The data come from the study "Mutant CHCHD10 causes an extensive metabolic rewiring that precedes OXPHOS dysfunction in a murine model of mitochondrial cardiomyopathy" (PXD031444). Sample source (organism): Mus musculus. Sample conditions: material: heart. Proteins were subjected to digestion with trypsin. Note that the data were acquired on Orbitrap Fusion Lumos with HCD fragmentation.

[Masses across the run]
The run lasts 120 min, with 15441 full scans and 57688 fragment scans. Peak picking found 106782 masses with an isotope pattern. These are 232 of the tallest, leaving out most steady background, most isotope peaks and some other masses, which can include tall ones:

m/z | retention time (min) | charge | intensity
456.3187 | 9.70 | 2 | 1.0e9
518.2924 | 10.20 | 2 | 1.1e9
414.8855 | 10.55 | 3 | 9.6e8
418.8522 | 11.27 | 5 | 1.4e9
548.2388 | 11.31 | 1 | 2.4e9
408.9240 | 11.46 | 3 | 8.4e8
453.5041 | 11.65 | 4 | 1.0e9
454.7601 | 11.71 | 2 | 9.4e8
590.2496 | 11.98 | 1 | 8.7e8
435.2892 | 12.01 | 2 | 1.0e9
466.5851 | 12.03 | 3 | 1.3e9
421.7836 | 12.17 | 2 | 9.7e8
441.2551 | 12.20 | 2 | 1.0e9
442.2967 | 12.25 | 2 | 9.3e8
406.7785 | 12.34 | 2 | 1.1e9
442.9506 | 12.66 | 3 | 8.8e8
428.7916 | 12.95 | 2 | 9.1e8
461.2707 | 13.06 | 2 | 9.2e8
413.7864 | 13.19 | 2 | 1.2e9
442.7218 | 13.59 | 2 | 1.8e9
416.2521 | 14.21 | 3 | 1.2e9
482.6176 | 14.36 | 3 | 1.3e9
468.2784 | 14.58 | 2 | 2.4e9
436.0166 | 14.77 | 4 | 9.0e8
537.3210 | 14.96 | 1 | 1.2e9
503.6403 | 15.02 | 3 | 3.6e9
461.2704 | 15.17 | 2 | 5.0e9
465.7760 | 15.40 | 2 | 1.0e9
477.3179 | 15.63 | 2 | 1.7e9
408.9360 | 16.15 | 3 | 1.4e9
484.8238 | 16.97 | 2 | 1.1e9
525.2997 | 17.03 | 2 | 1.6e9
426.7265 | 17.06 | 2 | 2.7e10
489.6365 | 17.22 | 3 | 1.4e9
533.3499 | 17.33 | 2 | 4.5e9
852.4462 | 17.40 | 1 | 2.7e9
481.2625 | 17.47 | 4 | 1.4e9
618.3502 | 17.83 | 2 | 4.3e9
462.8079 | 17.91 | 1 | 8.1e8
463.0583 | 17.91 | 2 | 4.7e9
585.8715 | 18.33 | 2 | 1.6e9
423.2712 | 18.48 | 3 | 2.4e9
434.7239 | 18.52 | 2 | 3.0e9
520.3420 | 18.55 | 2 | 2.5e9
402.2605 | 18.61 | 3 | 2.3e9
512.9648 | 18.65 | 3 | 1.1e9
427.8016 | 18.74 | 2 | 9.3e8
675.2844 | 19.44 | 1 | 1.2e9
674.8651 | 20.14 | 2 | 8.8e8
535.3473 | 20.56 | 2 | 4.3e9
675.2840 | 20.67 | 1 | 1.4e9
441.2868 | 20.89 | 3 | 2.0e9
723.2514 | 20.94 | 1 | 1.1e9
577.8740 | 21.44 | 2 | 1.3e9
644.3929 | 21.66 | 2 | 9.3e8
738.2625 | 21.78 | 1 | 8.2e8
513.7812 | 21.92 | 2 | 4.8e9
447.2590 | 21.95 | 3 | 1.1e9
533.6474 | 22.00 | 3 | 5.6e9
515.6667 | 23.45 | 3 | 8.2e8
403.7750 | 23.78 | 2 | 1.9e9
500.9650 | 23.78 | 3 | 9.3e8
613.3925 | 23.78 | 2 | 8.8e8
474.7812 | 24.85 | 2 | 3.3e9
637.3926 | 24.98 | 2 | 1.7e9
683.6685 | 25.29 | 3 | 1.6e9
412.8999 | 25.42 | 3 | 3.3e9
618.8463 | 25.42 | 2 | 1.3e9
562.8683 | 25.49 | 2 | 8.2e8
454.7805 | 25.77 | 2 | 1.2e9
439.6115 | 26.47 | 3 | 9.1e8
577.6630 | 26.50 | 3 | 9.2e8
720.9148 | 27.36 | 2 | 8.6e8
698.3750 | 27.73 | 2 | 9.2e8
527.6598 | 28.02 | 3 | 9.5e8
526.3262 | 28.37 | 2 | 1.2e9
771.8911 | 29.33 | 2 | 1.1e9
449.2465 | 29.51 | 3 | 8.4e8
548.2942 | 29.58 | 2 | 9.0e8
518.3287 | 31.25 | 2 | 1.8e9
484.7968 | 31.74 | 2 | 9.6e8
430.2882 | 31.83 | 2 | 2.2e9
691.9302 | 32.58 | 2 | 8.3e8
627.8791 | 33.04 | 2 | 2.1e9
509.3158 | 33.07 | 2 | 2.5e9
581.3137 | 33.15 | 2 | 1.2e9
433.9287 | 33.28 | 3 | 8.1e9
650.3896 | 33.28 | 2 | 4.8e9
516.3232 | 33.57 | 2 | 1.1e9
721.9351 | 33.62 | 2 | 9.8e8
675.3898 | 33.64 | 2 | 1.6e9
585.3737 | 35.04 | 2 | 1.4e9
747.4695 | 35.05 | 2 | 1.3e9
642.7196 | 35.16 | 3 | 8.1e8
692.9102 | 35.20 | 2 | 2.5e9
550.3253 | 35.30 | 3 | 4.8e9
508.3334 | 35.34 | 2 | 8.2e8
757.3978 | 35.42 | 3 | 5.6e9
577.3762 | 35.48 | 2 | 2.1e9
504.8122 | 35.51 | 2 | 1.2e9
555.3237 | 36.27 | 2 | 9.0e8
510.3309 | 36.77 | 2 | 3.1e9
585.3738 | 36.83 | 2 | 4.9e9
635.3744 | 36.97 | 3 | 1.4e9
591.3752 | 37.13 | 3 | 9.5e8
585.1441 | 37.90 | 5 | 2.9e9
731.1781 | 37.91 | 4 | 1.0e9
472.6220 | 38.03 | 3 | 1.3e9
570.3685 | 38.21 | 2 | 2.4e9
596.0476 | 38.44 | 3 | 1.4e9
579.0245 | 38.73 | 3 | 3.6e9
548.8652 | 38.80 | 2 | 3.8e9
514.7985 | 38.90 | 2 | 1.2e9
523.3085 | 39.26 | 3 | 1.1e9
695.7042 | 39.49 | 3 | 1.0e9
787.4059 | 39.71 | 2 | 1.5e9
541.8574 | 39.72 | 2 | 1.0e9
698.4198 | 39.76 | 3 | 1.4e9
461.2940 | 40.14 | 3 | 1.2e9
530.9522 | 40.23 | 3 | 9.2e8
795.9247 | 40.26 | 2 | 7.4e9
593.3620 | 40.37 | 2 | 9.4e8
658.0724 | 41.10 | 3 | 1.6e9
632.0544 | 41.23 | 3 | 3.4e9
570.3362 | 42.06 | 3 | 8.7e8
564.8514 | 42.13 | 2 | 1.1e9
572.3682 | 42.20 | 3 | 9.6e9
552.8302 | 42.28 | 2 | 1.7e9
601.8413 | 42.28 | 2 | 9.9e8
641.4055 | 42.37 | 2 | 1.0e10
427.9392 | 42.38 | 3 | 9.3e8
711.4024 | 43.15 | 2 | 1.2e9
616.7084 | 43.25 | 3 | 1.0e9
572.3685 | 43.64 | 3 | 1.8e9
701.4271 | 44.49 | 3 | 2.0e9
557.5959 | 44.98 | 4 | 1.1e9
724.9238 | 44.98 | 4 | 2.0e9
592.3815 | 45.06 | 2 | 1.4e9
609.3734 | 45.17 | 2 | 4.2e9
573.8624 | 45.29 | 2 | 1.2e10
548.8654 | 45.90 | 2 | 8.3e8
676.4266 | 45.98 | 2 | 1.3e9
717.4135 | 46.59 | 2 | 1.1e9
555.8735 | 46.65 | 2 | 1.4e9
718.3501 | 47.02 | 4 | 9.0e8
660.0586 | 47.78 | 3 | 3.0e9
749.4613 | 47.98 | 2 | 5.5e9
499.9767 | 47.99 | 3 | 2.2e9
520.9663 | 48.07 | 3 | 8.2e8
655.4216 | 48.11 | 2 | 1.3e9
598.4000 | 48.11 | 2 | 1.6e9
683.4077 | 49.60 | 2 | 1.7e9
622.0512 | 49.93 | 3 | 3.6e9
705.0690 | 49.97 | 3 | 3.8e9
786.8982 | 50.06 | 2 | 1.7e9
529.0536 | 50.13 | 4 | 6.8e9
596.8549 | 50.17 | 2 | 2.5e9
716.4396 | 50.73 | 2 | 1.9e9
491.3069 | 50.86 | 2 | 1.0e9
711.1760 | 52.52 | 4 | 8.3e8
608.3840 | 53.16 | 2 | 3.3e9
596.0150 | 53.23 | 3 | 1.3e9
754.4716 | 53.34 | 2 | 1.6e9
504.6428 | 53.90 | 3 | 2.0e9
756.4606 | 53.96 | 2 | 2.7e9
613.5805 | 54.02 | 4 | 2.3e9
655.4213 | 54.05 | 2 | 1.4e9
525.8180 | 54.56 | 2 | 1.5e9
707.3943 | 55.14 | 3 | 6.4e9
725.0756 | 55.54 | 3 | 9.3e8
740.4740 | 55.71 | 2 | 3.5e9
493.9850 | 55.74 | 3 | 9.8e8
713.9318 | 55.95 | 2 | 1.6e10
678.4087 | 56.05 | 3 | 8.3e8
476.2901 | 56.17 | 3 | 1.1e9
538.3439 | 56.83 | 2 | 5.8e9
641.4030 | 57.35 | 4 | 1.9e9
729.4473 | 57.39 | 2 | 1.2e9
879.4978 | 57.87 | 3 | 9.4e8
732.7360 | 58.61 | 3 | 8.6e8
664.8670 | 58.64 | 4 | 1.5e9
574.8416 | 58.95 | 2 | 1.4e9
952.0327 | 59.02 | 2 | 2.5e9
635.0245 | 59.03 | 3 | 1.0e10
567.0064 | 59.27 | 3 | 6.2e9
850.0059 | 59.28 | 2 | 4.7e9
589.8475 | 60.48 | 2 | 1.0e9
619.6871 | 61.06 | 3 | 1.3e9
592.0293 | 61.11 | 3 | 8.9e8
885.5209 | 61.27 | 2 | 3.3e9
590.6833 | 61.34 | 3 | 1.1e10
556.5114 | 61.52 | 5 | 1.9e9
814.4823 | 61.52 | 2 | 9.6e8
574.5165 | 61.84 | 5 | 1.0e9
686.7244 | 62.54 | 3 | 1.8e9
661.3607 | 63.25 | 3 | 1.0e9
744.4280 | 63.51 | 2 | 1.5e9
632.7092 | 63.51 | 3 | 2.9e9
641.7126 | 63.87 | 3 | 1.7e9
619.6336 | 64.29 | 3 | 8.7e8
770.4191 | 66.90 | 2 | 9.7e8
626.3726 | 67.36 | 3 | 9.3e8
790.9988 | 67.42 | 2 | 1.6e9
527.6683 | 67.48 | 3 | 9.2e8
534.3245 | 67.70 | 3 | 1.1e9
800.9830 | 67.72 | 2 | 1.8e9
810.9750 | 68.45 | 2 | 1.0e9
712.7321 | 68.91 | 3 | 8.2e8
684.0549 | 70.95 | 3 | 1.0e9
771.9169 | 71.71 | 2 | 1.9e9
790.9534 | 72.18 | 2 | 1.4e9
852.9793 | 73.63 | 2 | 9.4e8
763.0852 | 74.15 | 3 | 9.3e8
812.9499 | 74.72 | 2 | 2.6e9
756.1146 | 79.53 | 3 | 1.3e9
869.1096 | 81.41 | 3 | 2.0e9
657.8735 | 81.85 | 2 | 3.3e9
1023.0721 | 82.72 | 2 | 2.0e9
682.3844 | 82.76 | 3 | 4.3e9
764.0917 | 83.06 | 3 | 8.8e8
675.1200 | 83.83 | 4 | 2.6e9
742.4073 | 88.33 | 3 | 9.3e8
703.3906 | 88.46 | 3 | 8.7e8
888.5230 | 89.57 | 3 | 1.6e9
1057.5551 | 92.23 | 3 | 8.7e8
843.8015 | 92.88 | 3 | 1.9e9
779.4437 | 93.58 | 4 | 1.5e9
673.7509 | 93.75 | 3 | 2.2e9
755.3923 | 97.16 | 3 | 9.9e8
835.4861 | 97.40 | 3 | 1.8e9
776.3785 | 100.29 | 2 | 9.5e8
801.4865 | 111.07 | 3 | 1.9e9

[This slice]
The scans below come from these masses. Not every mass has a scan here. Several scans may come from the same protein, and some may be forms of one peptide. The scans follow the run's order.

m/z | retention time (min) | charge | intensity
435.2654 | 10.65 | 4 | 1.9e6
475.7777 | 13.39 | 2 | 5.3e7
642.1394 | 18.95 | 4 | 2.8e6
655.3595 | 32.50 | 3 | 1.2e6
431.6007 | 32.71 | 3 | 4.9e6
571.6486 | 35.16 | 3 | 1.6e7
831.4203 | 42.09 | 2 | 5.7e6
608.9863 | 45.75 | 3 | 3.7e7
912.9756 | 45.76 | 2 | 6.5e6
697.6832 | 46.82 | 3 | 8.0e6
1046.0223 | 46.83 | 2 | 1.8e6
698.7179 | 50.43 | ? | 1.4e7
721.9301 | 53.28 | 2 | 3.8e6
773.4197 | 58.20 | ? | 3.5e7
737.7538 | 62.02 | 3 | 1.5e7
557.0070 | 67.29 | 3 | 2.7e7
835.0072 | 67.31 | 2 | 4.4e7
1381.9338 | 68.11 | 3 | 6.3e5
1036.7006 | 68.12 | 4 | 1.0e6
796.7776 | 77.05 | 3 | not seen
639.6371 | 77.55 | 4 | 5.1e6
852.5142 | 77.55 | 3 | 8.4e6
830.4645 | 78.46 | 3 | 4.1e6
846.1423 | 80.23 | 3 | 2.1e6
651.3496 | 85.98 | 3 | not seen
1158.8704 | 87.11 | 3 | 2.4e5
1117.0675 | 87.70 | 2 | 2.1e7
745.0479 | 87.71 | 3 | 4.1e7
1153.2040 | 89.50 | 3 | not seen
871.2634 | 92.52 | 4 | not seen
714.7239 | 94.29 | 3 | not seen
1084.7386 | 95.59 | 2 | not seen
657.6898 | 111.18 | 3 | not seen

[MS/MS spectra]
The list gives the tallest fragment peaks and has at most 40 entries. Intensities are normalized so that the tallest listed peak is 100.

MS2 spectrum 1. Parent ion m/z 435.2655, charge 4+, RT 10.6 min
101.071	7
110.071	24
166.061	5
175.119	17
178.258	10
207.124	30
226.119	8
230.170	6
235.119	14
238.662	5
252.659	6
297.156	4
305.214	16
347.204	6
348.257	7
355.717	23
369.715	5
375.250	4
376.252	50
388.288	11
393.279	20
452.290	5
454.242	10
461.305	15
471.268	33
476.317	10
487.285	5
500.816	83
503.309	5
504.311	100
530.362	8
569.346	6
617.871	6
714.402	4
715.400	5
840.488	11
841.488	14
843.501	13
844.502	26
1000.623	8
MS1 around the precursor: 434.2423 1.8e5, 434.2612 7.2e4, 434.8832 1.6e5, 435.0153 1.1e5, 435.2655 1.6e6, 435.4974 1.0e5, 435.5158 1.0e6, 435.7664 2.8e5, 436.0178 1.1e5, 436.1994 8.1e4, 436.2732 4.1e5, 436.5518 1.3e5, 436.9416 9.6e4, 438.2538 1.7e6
Peptide: [TMTpro]-AQPHPK[TMTpro]PQAR [almost certain]
From: Zinc finger protein 512 (Znf512, Q69Z99)
Annotated peaks: Q immonium 101.07; H immonium 110.07; y1 175.12; internal PH-CO 207.12; internal QP 226.12; internal PH 235.12; internal PQA 297.16; whole tag 305.21; a1 348.26; b4²⁺ 369.72; b1 376.25; y5²⁺ 452.29; y4-NH3 454.24; y4 471.27; a2 476.32; b2-NH3 487.29; y6²⁺ 500.82; b2 504.31; internal PK[TMTpro] 530.36; y7²⁺ 569.35; y8²⁺ 617.87; y6 1000.62

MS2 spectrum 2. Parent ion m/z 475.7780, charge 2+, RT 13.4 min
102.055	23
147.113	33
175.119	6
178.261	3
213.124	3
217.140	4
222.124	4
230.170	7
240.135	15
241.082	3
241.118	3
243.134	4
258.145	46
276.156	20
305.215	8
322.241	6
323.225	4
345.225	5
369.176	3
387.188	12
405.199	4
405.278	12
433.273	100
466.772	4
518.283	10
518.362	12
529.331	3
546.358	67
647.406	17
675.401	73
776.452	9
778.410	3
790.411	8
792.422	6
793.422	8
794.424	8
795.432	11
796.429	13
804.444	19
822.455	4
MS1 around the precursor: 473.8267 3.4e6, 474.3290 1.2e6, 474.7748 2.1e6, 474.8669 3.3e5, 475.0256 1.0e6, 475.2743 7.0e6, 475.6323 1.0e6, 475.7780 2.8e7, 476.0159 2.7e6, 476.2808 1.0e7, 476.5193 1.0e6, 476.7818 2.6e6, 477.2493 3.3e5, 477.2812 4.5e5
Peptide: no confident match

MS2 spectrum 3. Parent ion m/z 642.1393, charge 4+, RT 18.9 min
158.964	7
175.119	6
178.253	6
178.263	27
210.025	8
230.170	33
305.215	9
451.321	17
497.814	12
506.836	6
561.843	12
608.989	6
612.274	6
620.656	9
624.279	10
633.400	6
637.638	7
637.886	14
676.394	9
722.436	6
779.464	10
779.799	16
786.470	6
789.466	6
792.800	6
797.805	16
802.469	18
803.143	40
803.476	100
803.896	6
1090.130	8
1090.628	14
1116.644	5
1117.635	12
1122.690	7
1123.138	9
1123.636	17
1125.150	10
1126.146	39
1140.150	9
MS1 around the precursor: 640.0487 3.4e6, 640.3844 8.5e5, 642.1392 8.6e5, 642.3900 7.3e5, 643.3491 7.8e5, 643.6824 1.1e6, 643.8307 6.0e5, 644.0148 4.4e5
Peptide: [TMTpro]-GK[TMTpro]AEQTQTTEK[TMTpro]K[TMTpro] [highly likely]
From: Laminin subunit alpha-4 (Lama4, P97927)
Annotated peaks: whole tag 305.22; y1 451.32; b4²⁺ 497.81; y3²⁺ 506.84; b5²⁺ 561.84; p-H2O⁴⁺ 637.64; p-NH3⁴⁺ 637.89; b7²⁺ 676.39; y7²⁺ 722.44; y8²⁺ 786.47; b5 1122.69

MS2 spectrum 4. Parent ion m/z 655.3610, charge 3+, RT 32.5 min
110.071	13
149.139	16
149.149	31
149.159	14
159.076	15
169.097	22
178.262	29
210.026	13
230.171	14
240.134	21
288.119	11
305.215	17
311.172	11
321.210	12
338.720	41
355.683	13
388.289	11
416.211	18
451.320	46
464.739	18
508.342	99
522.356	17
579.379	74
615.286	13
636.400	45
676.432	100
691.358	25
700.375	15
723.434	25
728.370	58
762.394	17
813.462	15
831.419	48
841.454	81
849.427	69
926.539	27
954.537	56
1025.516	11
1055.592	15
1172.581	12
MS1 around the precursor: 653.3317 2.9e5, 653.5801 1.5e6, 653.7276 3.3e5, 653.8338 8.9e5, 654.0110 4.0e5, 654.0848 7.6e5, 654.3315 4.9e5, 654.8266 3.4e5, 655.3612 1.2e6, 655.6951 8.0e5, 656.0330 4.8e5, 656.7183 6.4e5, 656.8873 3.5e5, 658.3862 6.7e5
Peptide: [TMTpro]-VN[Deamidated]GDASPAAAEPGAK[TMTpro] [highly likely]
From: Myristoylated alanine-rich C-kinase substrate (Marcks, P26645)
Annotated peaks: internal PAA 240.13; whole tag 305.22; internal PAAA 311.17; y4²⁺ 338.72; y1 451.32; y2 522.36; y3 579.38; y4 676.43; b4 691.36; b5 762.39; b6-H2O 831.42; b6 849.43

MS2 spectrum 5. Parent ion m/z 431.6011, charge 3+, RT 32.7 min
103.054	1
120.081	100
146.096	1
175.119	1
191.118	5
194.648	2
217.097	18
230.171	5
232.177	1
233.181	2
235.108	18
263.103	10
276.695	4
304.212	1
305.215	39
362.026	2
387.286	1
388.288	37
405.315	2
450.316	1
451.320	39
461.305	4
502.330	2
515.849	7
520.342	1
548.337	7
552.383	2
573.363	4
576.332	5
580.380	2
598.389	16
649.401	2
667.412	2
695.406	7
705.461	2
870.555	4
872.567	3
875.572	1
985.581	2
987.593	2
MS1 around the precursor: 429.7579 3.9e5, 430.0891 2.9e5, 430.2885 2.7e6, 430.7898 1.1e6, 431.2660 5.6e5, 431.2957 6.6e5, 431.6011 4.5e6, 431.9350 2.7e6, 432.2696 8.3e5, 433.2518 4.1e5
Peptide: none found

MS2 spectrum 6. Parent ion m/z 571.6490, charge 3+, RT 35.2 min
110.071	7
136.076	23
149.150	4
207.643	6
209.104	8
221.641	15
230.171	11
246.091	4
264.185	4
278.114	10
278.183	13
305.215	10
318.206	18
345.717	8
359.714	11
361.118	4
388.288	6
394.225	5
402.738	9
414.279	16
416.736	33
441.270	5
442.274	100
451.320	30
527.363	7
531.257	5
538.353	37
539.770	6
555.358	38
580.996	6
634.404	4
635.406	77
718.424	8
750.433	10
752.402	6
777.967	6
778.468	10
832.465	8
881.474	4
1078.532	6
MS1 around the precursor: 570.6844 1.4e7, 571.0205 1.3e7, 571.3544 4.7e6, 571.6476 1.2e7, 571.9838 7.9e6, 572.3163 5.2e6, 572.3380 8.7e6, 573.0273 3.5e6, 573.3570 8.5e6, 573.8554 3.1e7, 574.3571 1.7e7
Peptide: [TMTpro]-HIYNMDPSK[TMTpro] [almost certain]
From: Laminin subunit alpha-4 (Lama4, P97927)
Annotated peaks: H immonium 110.07; Y immonium 136.08; b1²⁺ 221.64; internal NM 246.09; internal YN 278.11; b2²⁺ 278.18; whole tag 305.22; y3²⁺ 318.21; b3²⁺ 359.71; internal NMD 361.12; a1 414.28; b4²⁺ 416.74; b1 442.27; y1 451.32; a2 527.36; b6-NH3²⁺ 531.26; y2 538.35; b6²⁺ 539.77; b2 555.36; y3 635.41; b3 718.42; y4 750.43; b4 832.47; y5 881.47; b6 1078.53

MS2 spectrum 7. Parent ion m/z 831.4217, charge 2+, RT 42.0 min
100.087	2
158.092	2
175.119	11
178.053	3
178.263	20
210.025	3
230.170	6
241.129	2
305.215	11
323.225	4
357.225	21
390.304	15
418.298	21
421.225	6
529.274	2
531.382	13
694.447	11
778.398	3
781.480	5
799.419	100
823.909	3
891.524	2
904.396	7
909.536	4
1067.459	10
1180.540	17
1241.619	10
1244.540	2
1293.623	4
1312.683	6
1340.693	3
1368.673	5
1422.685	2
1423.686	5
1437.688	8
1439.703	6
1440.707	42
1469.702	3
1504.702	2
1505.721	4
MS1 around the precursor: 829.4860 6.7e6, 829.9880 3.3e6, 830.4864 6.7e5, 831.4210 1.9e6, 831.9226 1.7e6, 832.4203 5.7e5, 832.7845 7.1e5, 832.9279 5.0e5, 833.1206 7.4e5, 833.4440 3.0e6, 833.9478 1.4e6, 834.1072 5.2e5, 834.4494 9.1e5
Peptide: [TMTpro]-ILYSQC[Carbamidomethyl]GDVM[Oxidation]R [almost certain]
From: Myosin light polypeptide 6 (Myl6, Q60605)
Annotated peaks: y1-NH3 158.09; y1 175.12; whole tag 305.22; y3-CH4SO 357.23; a1 390.30; b1 418.30; y3 421.23; y5-CH4SO 529.27; b2 531.38; b3 694.45; b4 781.48; p-CH4SO²⁺ 799.42; b5-H2O 891.52; y8-CH4SO 904.40; b5 909.54; y9-CH4SO 1067.46; y10-CH4SO 1180.54; b8 1241.62; y10 1244.54; a9 1312.68; b9 1340.69; b10-H2O 1469.70

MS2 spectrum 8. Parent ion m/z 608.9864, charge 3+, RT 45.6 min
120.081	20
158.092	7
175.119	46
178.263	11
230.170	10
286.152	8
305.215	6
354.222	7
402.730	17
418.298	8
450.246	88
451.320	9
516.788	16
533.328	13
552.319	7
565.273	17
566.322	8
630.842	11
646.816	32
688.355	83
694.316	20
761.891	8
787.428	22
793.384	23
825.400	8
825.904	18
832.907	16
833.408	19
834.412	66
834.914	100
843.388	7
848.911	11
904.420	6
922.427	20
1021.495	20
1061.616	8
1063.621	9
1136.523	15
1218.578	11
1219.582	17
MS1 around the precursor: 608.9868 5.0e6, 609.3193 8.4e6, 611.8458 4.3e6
Peptide: [TMTpro]-LDRDVEVEDFQR [almost certain]
From: Laminin subunit alpha-4 (Lama4, P97927)
Annotated peaks: F immonium 120.08; y1-NH3 158.09; y1 175.12; y2-NH3 286.15; whole tag 305.22; b4²⁺ 402.73; b1 418.30; y3 450.25; b6²⁺ 516.79; b2 533.33; y4 565.27; b7²⁺ 566.32; b8²⁺ 630.84; y10²⁺ 646.82; b9²⁺ 688.36; y5 694.32; b10²⁺ 761.89; b4-NH3 787.43; y6 793.38; y7-H2O 904.42; y7 922.43; y8 1021.50; y9 1136.52

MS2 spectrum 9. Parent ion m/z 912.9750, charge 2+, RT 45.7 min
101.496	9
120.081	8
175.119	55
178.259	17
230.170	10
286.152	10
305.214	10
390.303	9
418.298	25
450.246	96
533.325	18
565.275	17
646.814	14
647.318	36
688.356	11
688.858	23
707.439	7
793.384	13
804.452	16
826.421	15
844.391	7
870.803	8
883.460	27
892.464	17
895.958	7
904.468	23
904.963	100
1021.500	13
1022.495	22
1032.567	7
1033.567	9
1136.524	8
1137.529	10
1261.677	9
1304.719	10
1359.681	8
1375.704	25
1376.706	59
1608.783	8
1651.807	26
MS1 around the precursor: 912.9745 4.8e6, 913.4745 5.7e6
Same neutral mass as scan 8, at another charge and at about the same time. Recurring here: that scan's b9²⁺, y1, y3, y4, y6, y8, y9 and y10²⁺.
Peptide: [TMTpro]-LDRDVEVEDFQR [almost certain]
From: Laminin subunit alpha-4 (Lama4, P97927)
Annotated peaks: F immonium 120.08; y1 175.12; y2-NH3 286.15; whole tag 305.21; a1 390.30; b1 418.30; y3 450.25; b2 533.33; y4 565.28; y10²⁺ 646.81; b9²⁺ 688.36; y6 793.38; b4 804.45; p-NH3²⁺ 904.47; y8 1021.50; b6 1032.57; b6 13C 1033.57; y9 1136.52; y9 13C 1137.53; b9 1375.70

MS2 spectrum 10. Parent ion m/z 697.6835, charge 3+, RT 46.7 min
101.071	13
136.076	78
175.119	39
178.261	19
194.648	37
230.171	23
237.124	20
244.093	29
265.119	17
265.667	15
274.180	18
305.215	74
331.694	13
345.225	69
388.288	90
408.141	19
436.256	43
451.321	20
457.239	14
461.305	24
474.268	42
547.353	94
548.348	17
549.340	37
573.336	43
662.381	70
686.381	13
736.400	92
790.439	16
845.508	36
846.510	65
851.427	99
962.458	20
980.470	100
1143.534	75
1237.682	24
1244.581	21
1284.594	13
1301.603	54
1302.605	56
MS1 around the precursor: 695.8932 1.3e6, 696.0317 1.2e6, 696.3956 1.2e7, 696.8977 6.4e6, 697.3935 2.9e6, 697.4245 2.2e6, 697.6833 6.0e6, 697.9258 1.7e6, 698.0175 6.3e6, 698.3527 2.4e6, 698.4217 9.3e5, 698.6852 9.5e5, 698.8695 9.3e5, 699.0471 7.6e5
Peptide: NK[TMTpro]DQGTYEDYVEGLR [almost certain]
From: Myosin light polypeptide 6 (Myl6, Q60605)
Annotated peaks: Q immonium 101.07; Y immonium 136.08; y1 175.12; internal TY-CO 237.12; internal DQ 244.09; internal TY 265.12; b2-NH3²⁺ 265.67; b2²⁺ 274.18; whole tag 305.22; b3²⁺ 331.69; y3 345.23; internal YED 408.14; y4-NH3 457.24; y4 474.27; b2 547.35; y5 573.34; b3 662.38; y6 736.40; b4 790.44; y7 851.43; y8-H2O 962.46; y8 980.47; y9 1143.53; y10 1244.58; y11 1301.60; y11 13C 1302.61

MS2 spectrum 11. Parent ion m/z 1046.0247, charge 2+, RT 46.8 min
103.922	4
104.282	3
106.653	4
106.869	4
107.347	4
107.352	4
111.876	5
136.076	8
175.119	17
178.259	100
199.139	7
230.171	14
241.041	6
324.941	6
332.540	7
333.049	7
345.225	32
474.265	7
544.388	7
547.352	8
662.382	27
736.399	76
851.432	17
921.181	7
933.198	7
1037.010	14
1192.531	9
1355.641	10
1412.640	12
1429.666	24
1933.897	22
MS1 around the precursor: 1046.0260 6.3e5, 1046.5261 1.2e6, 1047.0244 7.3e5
Same neutral mass as scan 10, at another charge and at about the same time. The peaks in common include scan 10's b2, b3, y1, y3, y4, y6 and y7.
Peptide: NK[TMTpro]DQGTYEDYVEGLR [almost certain]
From: Myosin light polypeptide 6 (Myl6, Q60605)
Annotated peaks: Y immonium 136.08; y1 175.12; y3 345.23; y4 474.27; b2 547.35; b3 662.38; y6 736.40; y7 851.43; p-H2O²⁺ 1037.01; b9 1355.64; y12-NH3 1412.64; y12 1429.67

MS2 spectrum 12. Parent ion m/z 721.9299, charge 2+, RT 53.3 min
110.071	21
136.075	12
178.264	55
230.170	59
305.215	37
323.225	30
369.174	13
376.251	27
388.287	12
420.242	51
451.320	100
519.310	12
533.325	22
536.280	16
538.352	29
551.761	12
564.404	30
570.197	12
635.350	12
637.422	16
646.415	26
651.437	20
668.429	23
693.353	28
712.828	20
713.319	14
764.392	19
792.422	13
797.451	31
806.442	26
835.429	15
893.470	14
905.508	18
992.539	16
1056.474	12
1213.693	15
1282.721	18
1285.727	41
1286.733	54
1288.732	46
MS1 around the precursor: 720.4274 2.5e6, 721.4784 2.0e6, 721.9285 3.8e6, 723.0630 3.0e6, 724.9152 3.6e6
Peptide: [TMTpro]-DIIC[Carbamidomethyl]VSK[TMTpro] [almost certain]
From: ADAMTS-like protein 4 (Adamtsl4, Q80T21)
Annotated peaks: whole tag 305.22; b1 420.24; y1 451.32; b2 533.33; y2 538.35; y3 637.42; b3 646.42; y4 797.45; b4 806.44; b5 905.51; b6 992.54

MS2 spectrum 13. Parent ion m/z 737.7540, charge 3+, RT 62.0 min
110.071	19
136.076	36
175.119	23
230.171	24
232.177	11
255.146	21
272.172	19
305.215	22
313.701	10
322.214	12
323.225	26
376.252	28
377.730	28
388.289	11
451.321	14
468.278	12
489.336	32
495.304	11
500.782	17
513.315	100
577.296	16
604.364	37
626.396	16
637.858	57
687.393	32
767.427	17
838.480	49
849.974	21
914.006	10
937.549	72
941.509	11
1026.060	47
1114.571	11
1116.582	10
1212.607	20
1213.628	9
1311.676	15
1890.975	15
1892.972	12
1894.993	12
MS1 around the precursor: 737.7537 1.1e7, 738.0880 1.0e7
Peptide: [TMTpro]-YK[TMTpro]VC[Carbamidomethyl]DVPLDQLPR [almost certain]
From: Bisphosphoglycerate mutase (Bpgm, P15327)
Annotated peaks: Y immonium 136.08; y1 175.12; y2-NH3 255.15; y2 272.17; whole tag 305.22; b1 468.28; y4-H2O 495.30; y4 513.32; b5²⁺ 637.86; b6²⁺ 687.39; y7 838.48; b9²⁺ 849.97; b10²⁺ 914.01; y8 937.55; y10 1212.61; y11 1311.68

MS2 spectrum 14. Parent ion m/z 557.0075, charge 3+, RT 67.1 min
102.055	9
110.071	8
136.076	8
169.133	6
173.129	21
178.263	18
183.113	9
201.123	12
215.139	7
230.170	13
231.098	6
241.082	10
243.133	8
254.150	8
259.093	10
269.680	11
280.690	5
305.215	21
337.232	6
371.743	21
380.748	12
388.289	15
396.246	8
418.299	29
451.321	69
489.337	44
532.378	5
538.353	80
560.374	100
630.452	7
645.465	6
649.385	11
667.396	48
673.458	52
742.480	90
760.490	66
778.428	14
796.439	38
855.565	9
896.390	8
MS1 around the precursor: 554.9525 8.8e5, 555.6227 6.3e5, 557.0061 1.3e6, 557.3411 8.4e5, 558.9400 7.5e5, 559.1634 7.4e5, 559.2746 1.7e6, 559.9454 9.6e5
Peptide: [TMTpro]-LAALSIEESK[TMTpro] [almost certain]
From: Laminin subunit alpha-4 (Lama4, P97927)
Annotated peaks: E immonium 102.06; internal LS-CO 173.13; internal LS-H2O 183.11; internal LS 201.12; internal IE-CO 215.14; internal EE-CO 231.10; internal EE-H2O 241.08; internal IE 243.13; internal EE 259.09; y2²⁺ 269.68; whole tag 305.22; b1 418.30; y1 451.32; b2 489.34; a3 532.38; y2 538.35; b3 560.37; a4 645.47; y3-H2O 649.39; y3 667.40; b4 673.46; b5-H2O 742.48; b5 760.49; y4-H2O 778.43; y4 796.44; b6-H2O 855.57

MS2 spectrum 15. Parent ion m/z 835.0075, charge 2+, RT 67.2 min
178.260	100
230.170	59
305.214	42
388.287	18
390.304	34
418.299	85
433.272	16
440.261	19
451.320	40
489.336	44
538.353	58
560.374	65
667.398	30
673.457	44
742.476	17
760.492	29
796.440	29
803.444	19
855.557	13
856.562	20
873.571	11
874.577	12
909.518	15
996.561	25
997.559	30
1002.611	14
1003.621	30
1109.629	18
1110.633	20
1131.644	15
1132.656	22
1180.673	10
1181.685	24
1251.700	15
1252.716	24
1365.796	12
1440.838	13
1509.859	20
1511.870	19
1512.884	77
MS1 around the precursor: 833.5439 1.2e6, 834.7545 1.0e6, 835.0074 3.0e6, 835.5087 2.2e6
The same neutral mass as scan 14, at another charge and at about the same time. Recurring here: scan 14's b2, b3, b4, b5, y1, y2, y3 and y4.
Peptide: [TMTpro]-LAALSIEESK[TMTpro] [almost certain]
From: Laminin subunit alpha-4 (Lama4, P97927)
Annotated peaks: whole tag 305.21; a1 390.30; b1 418.30; y1 451.32; b2 489.34; y2 538.35; b3 560.37; y3 667.40; b4 673.46; b5-H2O 742.48; b5 760.49; y4 796.44; b6-H2O 855.56; b6 873.57; b6 13C 874.58; y5 909.52; y6 996.56; y6 13C 997.56; b7 1002.61; y7 1109.63; y7 13C 1110.63; b8 1131.64; y8 1180.67; y9 1251.70

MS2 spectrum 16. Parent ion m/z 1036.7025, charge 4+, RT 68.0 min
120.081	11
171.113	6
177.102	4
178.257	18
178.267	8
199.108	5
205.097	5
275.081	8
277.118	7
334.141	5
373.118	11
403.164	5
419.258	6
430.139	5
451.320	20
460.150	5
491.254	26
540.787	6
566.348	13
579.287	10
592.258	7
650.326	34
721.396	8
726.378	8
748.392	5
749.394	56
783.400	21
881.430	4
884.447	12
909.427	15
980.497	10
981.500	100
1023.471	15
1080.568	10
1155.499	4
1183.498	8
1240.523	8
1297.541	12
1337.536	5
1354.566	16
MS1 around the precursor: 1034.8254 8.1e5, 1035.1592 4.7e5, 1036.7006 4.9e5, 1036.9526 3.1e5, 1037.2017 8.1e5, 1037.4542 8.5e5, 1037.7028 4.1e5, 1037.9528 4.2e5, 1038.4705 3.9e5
Peptide: [TMTpro]-NC[Carbamidomethyl]AVC[Carbamidomethyl]NC[Carbamidomethyl]GGGPC[Carbamidomethyl]DSVTGEC[Carbamidomethyl]LEEGFEVPTGC[Carbamidomethyl]DK[TMTpro] [almost certain]
From: Laminin subunit alpha-4 (Lama4, P97927)
Annotated peaks: F immonium 120.08; internal AV 171.11; internal GF-CO 177.10; internal PT 199.11; internal GF 205.10; internal C[Carbamidomethyl]N 275.08; internal FE 277.12; internal EGF 334.14; internal PC[Carbamidomethyl]D 373.12; internal EC[Carbamidomethyl]L 403.16; b1 419.26; internal GPC[Carbamidomethyl]D 430.14; y1 451.32; internal PC[Carbamidomethyl]DS 460.15; y6²⁺ 491.25; y7²⁺ 540.79; y2 566.35; b2 579.29; b3 650.33; a4 721.40; y3 726.38; b4 749.39; y4 783.40; a5 881.43; y5 884.45; b5 909.43; y6 981.50; b6 1023.47; y7 1080.57; a7 1155.50; b7 1183.50; b8 1240.52; b9 1297.54; b10-NH3 1337.54; b10 1354.57

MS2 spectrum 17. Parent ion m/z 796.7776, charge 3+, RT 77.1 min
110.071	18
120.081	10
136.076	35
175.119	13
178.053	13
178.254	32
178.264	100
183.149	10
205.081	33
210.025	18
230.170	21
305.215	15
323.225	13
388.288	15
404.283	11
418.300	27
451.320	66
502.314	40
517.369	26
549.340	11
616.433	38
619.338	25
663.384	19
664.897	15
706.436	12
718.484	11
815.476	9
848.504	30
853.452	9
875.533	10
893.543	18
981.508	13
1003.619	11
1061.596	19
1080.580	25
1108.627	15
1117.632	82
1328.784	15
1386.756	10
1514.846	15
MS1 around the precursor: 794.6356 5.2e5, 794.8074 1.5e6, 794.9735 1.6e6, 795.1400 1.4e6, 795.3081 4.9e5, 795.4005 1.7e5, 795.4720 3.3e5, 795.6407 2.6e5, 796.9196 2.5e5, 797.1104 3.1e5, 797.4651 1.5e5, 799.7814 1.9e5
Peptide: [TMTpro]-VLVYNNTSIVQDEILAHR [almost certain]
From: DNA-directed RNA polymerases I and III subunit RPAC1 (Polr1c, P52432)
Annotated peaks: H immonium 110.07; Y immonium 136.08; y1 175.12; whole tag 305.22; b1 404.28; b2 517.37; b3 616.43; y7 853.45; b5-H2O 875.53; b5 893.54; y8 981.51; y9 1080.58; b7 1108.63
Probable second peptide in the scan: [TMTpro]-IMNVIGEPIDERGPIK[TMTpro] (3+, m/z 797.14): y1 451.32; b2 549.34; b3 663.38; y6 1003.62; b7 1061.60; y9 1328.78; b10 1386.76; y11 1514.85

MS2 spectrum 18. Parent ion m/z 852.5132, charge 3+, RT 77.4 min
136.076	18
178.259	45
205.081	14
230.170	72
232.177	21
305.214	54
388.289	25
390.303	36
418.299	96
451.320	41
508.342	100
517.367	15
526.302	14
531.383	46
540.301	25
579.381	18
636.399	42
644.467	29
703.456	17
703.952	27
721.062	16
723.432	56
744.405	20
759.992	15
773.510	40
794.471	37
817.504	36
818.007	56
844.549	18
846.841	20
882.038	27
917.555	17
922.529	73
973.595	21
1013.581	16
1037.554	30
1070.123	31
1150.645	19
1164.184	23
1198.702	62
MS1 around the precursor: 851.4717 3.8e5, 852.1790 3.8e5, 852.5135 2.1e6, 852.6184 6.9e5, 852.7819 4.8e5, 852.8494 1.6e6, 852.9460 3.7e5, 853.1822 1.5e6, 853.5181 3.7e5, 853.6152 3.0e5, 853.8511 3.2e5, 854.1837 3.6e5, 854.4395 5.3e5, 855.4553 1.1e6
Peptide: [TMTpro]-IILEAEK[TMTpro]IDGAASQGK[TMTpro] [almost certain]
From: GTP-binding protein Rheb (Rheb, Q921J2)
Annotated peaks: whole tag 305.21; a1 390.30; b1 418.30; y1 451.32; y2 508.34; b2 531.38; y3 636.40; b3 644.47; b7²⁺ 703.46; b7²⁺ 13C 703.95; y4 723.43; b8²⁺ 759.99; b4 773.51; y5 794.47; b9²⁺ 817.50; b9²⁺ 13C 818.01; b5 844.55; p-NH3³⁺ 846.84; y7 922.53; b6 973.60; y8 1037.55; y9 1150.65

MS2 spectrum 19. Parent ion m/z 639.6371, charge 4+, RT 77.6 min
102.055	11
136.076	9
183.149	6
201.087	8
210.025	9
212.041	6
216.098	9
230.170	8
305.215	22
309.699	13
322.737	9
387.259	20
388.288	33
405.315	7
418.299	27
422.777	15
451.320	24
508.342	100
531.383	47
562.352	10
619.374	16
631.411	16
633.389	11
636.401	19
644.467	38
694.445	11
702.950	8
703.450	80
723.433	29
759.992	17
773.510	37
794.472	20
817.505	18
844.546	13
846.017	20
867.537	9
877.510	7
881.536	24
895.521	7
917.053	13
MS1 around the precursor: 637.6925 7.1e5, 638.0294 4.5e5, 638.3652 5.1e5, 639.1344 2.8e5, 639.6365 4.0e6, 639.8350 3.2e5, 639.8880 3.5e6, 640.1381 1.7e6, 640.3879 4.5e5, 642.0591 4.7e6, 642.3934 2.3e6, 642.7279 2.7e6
Same neutral mass as scan 18, in a different charge state and at about the same time. Recurring here: scan 18's b7²⁺, b8²⁺, b9²⁺, y1, y2, y3, y4 and y5.
Peptide: [TMTpro]-IILEAEK[TMTpro]IDGAASQGK[TMTpro] [almost certain]
From: GTP-binding protein Rheb (Rheb, Q921J2)
Annotated peaks: E immonium 102.06; internal EA 201.09; internal SQ 216.10; whole tag 305.22; b1 418.30; y1 451.32; y2 508.34; b2 531.38; internal EK[TMTpro] 562.35; y3-NH3 619.37; internal AEK[TMTpro] 633.39; y3 636.40; b3 644.47; b7-H2O²⁺ 694.45; b7²⁺ 703.45; y4 723.43; b8²⁺ 759.99; b4 773.51; y5 794.47; b9²⁺ 817.51; b5 844.55; b10²⁺ 846.02; b11²⁺ 881.54; b12²⁺ 917.05

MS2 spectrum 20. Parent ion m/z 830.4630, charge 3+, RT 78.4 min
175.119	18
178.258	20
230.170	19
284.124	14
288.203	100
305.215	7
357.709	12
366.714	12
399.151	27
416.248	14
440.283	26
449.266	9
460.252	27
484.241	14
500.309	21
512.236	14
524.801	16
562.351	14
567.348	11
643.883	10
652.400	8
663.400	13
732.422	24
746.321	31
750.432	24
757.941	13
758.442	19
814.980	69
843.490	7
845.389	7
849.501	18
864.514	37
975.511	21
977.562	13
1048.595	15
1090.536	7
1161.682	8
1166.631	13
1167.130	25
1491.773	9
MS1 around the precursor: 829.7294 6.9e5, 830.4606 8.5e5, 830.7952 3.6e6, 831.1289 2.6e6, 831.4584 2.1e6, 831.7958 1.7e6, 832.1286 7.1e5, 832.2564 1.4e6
Peptide: [TMTpro]-FK[TMTpro]DLSSIDTLSVDGDIR [highly likely]
From: Galectin-8 (Lgals8, Q9JL15)
Annotated peaks: y1 175.12; y2 288.20; whole tag 305.22; y4 460.25; b3²⁺ 500.31; b6²⁺ 643.88; b8²⁺ 757.94; b8²⁺ 13C 758.44; y9 975.51; y10 1090.54

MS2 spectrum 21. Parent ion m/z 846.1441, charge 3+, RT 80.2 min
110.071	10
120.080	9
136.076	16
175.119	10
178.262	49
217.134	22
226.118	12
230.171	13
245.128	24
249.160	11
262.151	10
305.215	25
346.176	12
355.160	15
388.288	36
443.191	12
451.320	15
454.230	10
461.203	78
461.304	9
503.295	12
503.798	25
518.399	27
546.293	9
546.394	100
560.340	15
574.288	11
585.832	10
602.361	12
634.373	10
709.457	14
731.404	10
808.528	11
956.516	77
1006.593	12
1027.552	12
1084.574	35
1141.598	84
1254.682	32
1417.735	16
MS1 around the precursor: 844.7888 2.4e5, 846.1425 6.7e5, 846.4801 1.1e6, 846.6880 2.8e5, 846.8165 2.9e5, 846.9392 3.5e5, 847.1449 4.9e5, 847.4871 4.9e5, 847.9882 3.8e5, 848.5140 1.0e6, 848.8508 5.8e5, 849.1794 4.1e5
Peptide: [TMTpro]-KIPFTDIYIGGAPQEVLQSR [about even]; K[TMTpro]IPFTDIYIGGAPQEVLQSR [about even]
Positional isomers that this scan does not fully resolve.
From: Laminin subunit alpha-4 (Lama4, P97927)
Annotated peaks, assuming the first: F immonium 120.08; Y immonium 136.08; y1 175.12; internal PF-CO 217.13; internal PQ 226.12; internal PF 245.13; y2 262.15; whole tag 305.22; internal PFT 346.18; internal PQE 355.16; internal PQEV 454.23; internal PFTD 461.20; y4 503.30; b6²⁺ 503.80; a2 518.40; b2 546.39; b7²⁺ 560.34; internal PFTDI 574.29; y5 602.36; y6 731.40; y8 956.52; b6 1006.59; y9 1027.55; y10 1084.57; y11 1141.60; y12 1254.68; y13 1417.74

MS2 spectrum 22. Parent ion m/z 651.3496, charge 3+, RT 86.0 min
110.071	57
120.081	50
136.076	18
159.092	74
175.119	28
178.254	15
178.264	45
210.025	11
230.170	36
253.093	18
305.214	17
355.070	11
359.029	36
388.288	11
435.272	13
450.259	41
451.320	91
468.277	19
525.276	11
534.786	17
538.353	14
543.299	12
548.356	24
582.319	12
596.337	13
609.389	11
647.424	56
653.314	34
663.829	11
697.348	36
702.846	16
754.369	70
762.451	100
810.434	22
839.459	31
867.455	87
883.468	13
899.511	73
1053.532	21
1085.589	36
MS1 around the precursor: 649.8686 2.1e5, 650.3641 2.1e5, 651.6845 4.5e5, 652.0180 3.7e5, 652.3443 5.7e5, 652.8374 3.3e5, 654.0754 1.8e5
Peptide: [TMTpro]-YNDGLWHDVIFIR [almost certain]
From: Laminin subunit alpha-4 (Lama4, P97927)
Annotated peaks: H immonium 110.07; F immonium 120.08; Y immonium 136.08; W immonium 159.09; y1 175.12; internal HD 253.09; whole tag 305.21; y3 435.27; y7²⁺ 450.26; b1 468.28; y8-NH3²⁺ 534.79; y8²⁺ 543.30; y4 548.36; b2 582.32; y5 647.42; b8²⁺ 653.31; b3 697.35; b9²⁺ 702.85; b4 754.37; y6 762.45; a5 839.46; b5 867.46; y7 899.51; b6 1053.53; y8 1085.59

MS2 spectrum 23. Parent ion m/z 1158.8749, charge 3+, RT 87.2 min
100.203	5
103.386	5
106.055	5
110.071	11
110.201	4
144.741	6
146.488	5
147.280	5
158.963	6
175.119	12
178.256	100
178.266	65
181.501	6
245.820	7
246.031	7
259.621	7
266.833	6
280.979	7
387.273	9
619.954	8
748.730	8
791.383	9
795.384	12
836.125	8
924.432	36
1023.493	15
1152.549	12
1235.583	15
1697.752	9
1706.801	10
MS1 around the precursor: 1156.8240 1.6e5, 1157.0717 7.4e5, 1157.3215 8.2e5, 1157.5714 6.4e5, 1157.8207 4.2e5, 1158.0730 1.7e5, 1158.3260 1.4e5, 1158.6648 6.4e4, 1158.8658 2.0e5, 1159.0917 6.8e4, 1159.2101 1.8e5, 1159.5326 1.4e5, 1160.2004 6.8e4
Peptide: [TMTpro]-MTEEEVEM[Oxidation]LVAGHEDSNGC[Carbamidomethyl]INYEELVR picked at isotope +1 [more likely than not]; [TMTpro]-MTEEEVEMLVAGH[Oxidation]EDSNGC[Carbamidomethyl]INYEELVR picked at isotope +1 [less likely]
Positional isomers that this scan does not fully resolve.
From: a variant or close relative of Myosin light polypeptide 6 (Myl6, Q60605)
Annotated peaks, assuming the first: H immonium 110.07; y1 175.12; y3 387.27; y6-NH3 791.38; b4 795.38; b5 924.43; b6 1023.49; b7 1152.55; y10-NH3 1235.58; y14 1697.75

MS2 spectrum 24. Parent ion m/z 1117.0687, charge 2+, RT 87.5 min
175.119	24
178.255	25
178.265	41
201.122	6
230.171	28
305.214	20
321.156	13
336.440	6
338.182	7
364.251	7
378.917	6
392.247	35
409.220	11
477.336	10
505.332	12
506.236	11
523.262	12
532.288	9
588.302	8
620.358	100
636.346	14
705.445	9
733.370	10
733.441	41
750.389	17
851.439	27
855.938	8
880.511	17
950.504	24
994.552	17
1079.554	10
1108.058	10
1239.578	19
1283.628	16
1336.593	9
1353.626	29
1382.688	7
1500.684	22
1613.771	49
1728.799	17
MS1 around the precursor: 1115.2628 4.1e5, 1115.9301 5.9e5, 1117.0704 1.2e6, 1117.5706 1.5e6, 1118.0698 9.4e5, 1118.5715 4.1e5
Peptide: [TMTpro]-SLDLFNC[Carbamidomethyl]EVTNLNAYR [almost certain]
From: Acidic leucine-rich nuclear phosphoprotein 32 family member A (Anp32a, O35381)
Annotated peaks: y1 175.12; internal VT 201.12; whole tag 305.21; y2-NH3 321.16; y2 338.18; a1 364.25; b1 392.25; y3 409.22; a2 477.34; b2 505.33; y4-NH3 506.24; y4 523.26; b3 620.36; y5 636.35; a4 705.45; y6-NH3 733.37; b4 733.44; y6 750.39; y7 851.44; b5 880.51; y8 950.50; b6 994.55; y9 1079.55; p-H2O²⁺ 1108.06; y10 1239.58; b8 1283.63; y11-NH3 1336.59; y11 1353.63; b9 1382.69; y12 1500.68; y13 1613.77; y14 1728.80

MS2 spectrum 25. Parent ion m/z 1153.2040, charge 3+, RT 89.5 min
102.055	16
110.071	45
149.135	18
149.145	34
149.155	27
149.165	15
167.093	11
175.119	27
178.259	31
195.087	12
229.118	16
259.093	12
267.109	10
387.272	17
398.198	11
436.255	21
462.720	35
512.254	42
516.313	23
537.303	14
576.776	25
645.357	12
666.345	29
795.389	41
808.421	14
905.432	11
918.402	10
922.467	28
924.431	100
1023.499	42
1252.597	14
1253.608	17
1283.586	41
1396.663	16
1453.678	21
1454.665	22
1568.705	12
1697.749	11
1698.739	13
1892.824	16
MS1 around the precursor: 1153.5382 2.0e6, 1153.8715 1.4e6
Peptide: [TMTpro]-MTEEEVEMLVAGHEDSNGC[Carbamidomethyl]INYEELVR [almost certain]
From: a variant or close relative of Myosin light polypeptide 6 (Myl6, Q60605)
Annotated peaks: E immonium 102.06; H immonium 110.07; internal GH-CO 167.09; y1 175.12; internal GH 195.09; internal EV 229.12; internal EE 259.09; internal HE 267.11; y3 387.27; b1 436.26; y4 516.31; b2 537.30; y5 645.36; b3 666.35; b4 795.39; y6 808.42; y7-NH3 905.43; y7 922.47; b5 924.43; b6 1023.50; y10 1252.60; y10 13C 1253.61; b8 1283.59; b9 1396.66; y12 1453.68; y13 1568.71; y14 1697.75; y14 13C 1698.74

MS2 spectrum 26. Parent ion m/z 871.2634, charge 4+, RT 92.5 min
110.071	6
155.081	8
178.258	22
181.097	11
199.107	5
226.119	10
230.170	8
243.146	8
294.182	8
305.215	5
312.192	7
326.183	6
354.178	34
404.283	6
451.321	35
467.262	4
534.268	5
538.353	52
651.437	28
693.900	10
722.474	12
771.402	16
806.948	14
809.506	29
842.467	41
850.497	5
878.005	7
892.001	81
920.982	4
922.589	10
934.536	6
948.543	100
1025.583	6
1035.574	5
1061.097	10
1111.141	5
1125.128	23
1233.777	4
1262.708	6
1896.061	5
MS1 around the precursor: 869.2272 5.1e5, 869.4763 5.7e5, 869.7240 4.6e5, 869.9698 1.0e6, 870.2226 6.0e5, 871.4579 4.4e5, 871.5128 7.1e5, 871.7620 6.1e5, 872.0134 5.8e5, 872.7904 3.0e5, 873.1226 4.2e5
Peptide: [TMTpro]-VLVQVREEEPEAVLPGAQPTLISAISK[TMTpro] [almost certain]
From: Fatty acid synthase (Fasn, P19096)
Annotated peaks: internal PG 155.08; internal PT-H2O 181.10; internal PT 199.11; internal QP 226.12; internal PTL-H2O 294.18; whole tag 305.22; internal PTL 312.19; internal PGAQ 354.18; b1 404.28; y1 451.32; y2 538.35; y3 651.44; b9²⁺ 693.90; y4 722.47; b11²⁺ 806.95; y5 809.51; b12²⁺ 842.47; b13²⁺ 892.00; y6 922.59; b14²⁺ 948.54; b16²⁺ 1025.58; b17²⁺ 1061.10; b18²⁺ 1125.13; y9 1233.78

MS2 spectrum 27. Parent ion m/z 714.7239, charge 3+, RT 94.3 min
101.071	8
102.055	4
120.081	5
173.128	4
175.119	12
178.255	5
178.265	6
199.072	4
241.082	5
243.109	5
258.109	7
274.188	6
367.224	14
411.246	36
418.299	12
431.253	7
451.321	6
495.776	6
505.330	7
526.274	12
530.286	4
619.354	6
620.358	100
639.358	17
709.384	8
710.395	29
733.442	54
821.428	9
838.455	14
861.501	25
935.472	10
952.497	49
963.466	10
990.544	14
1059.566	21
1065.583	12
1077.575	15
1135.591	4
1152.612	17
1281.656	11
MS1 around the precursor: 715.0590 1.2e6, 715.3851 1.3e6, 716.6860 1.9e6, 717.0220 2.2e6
Peptide: [TMTpro]-LSDLQESINQALDHVR [almost certain]
From: Laminin subunit alpha-4 (Lama4, P97927)
Annotated peaks: Q immonium 101.07; E immonium 102.06; y1 175.12; internal NQ 243.11; internal QE 258.11; y2 274.19; y3 411.25; b1 418.30; b2 505.33; y4 526.27; b3 620.36; y5 639.36; y6 710.40; b4 733.44; y7-NH3 821.43; y7 838.46; b5 861.50; y8-NH3 935.47; y8 952.50; b6 990.54; b7-H2O 1059.57; y9 1065.58; b7 1077.58; y10-NH3 1135.59; y10 1152.61; y11 1281.66

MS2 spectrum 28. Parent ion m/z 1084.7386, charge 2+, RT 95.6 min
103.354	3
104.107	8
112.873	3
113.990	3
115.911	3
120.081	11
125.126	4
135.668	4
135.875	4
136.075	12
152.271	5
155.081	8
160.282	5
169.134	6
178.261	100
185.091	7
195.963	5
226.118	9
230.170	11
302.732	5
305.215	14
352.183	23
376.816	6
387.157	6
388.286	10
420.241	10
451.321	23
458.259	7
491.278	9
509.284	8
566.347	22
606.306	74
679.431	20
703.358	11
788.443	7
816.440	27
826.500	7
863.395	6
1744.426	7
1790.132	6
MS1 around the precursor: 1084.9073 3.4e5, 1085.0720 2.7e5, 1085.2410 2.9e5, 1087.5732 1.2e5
Peptide: unknown

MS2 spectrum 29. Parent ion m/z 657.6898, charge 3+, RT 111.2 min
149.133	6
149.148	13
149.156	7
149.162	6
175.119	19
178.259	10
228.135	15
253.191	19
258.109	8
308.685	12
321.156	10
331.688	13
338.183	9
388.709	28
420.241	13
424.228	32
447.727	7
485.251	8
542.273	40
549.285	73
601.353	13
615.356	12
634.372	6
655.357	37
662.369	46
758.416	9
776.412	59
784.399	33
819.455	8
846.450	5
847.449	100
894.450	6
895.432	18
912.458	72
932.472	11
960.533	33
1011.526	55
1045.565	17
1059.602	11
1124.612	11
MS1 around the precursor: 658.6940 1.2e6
Peptide: [TMTpro]-DEINALVQELGFYR [almost certain]
From: Selenoprotein M (Selenom, Q8VHC3)
Annotated peaks: y1 175.12; internal IN 228.14; internal QE 258.11; y2-NH3 321.16; y2 338.18; b1 420.24; y7-H2O²⁺ 447.73; y3 485.25; y4 542.27; b2 549.29; a3 634.37; y5 655.36; b3 662.37; b4 776.41; y6 784.40; a5 819.46; b5 847.45; y7-H2O 894.45; y7-NH3 895.43; y7 912.46; b6 960.53; y8 1011.53; b7 1059.60; y9 1124.61

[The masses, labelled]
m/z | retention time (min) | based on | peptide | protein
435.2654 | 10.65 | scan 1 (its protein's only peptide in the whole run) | [TMTpro]-AQPHPK[TMTpro]PQAR | Znf512 (rests on one peptide)
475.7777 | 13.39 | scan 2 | unknown | -
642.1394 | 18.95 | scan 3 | [TMTpro]-GK[TMTpro]AEQTQTTEK[TMTpro]K[TMTpro] | Lama4
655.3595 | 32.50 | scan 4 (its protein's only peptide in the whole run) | [TMTpro]-VN[Deamidated]GDASPAAAEPGAK[TMTpro] | Marcks (rests on one peptide)
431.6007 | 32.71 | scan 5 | unknown | -
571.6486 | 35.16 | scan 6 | [TMTpro]-HIYNMDPSK[TMTpro] | Lama4
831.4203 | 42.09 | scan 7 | [TMTpro]-ILYSQC[Carbamidomethyl]GDVM[Oxidation]R | Myl6
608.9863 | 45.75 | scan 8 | [TMTpro]-LDRDVEVEDFQR | Lama4
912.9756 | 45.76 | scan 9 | [TMTpro]-LDRDVEVEDFQR | Lama4
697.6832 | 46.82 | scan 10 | NK[TMTpro]DQGTYEDYVEGLR | Myl6
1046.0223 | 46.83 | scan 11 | NK[TMTpro]DQGTYEDYVEGLR | Myl6
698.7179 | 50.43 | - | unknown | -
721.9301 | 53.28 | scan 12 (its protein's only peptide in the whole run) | [TMTpro]-DIIC[Carbamidomethyl]VSK[TMTpro] | Adamtsl4 (rests on one peptide)
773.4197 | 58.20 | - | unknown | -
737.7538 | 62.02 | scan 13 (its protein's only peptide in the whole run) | [TMTpro]-YK[TMTpro]VC[Carbamidomethyl]DVPLDQLPR | Bpgm (rests on one peptide)
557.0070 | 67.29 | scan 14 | [TMTpro]-LAALSIEESK[TMTpro] | Lama4
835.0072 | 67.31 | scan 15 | [TMTpro]-LAALSIEESK[TMTpro] | Lama4
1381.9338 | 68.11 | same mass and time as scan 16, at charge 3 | [TMTpro]-NC[Carbamidomethyl]AVC[Carbamidomethyl]NC[Carbamidomethyl]GGGPC[Carbamidomethyl]DSVTGEC[Carbamidomethyl]LEEGFEVPTGC[Carbamidomethyl]DK[TMTpro] | Lama4
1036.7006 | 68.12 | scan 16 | [TMTpro]-NC[Carbamidomethyl]AVC[Carbamidomethyl]NC[Carbamidomethyl]GGGPC[Carbamidomethyl]DSVTGEC[Carbamidomethyl]LEEGFEVPTGC[Carbamidomethyl]DK[TMTpro] | Lama4
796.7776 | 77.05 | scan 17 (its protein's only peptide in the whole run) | [TMTpro]-VLVYNNTSIVQDEILAHR | Polr1c (rests on one peptide)
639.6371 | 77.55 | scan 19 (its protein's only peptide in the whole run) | [TMTpro]-IILEAEK[TMTpro]IDGAASQGK[TMTpro] | Rheb (rests on one peptide)
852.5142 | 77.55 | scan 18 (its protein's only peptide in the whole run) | [TMTpro]-IILEAEK[TMTpro]IDGAASQGK[TMTpro] | Rheb (rests on one peptide)
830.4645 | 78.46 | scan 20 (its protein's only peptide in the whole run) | [TMTpro]-FK[TMTpro]DLSSIDTLSVDGDIR | Lgals8 (rests on one peptide)
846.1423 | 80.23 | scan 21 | [TMTpro]-KIPFTDIYIGGAPQEVLQSR (site uncertain) | Lama4
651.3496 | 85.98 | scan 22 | [TMTpro]-YNDGLWHDVIFIR | Lama4
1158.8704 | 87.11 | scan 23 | [TMTpro]-MTEEEVEM[Oxidation]LVAGHEDSNGC[Carbamidomethyl]INYEELVR picked at isotope +1 (site uncertain) | a variant or close relative of Myl6
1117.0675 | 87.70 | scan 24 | [TMTpro]-SLDLFNC[Carbamidomethyl]EVTNLNAYR | Anp32a
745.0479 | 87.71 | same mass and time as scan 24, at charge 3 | [TMTpro]-SLDLFNC[Carbamidomethyl]EVTNLNAYR | Anp32a
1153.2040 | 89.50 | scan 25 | [TMTpro]-MTEEEVEMLVAGHEDSNGC[Carbamidomethyl]INYEELVR | a variant or close relative of Myl6
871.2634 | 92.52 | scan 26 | [TMTpro]-VLVQVREEEPEAVLPGAQPTLISAISK[TMTpro] | Fasn
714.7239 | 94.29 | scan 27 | [TMTpro]-LSDLQESINQALDHVR | Lama4
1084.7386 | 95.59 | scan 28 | unknown | -
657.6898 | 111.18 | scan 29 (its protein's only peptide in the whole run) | [TMTpro]-DEINALVQELGFYR | Selenom (rests on one peptide)

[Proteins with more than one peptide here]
- Scans 3, 6, 8, 9, 14, 15, 16, 21, 22 and 27: 8 peptides of Laminin subunit alpha-4 (Lama4, P97927). These scans cover residues 237-268, 279-288, 478-493, 1018-1026, 1162-1181, 1336-1347, 1374-1385 and 1541-1553 of its 1816 residues.
- Scans 7, 10, 11, 23 and 25: 3 peptides of Myosin light polypeptide 6 (Myl6, Q60605) or of its close relatives.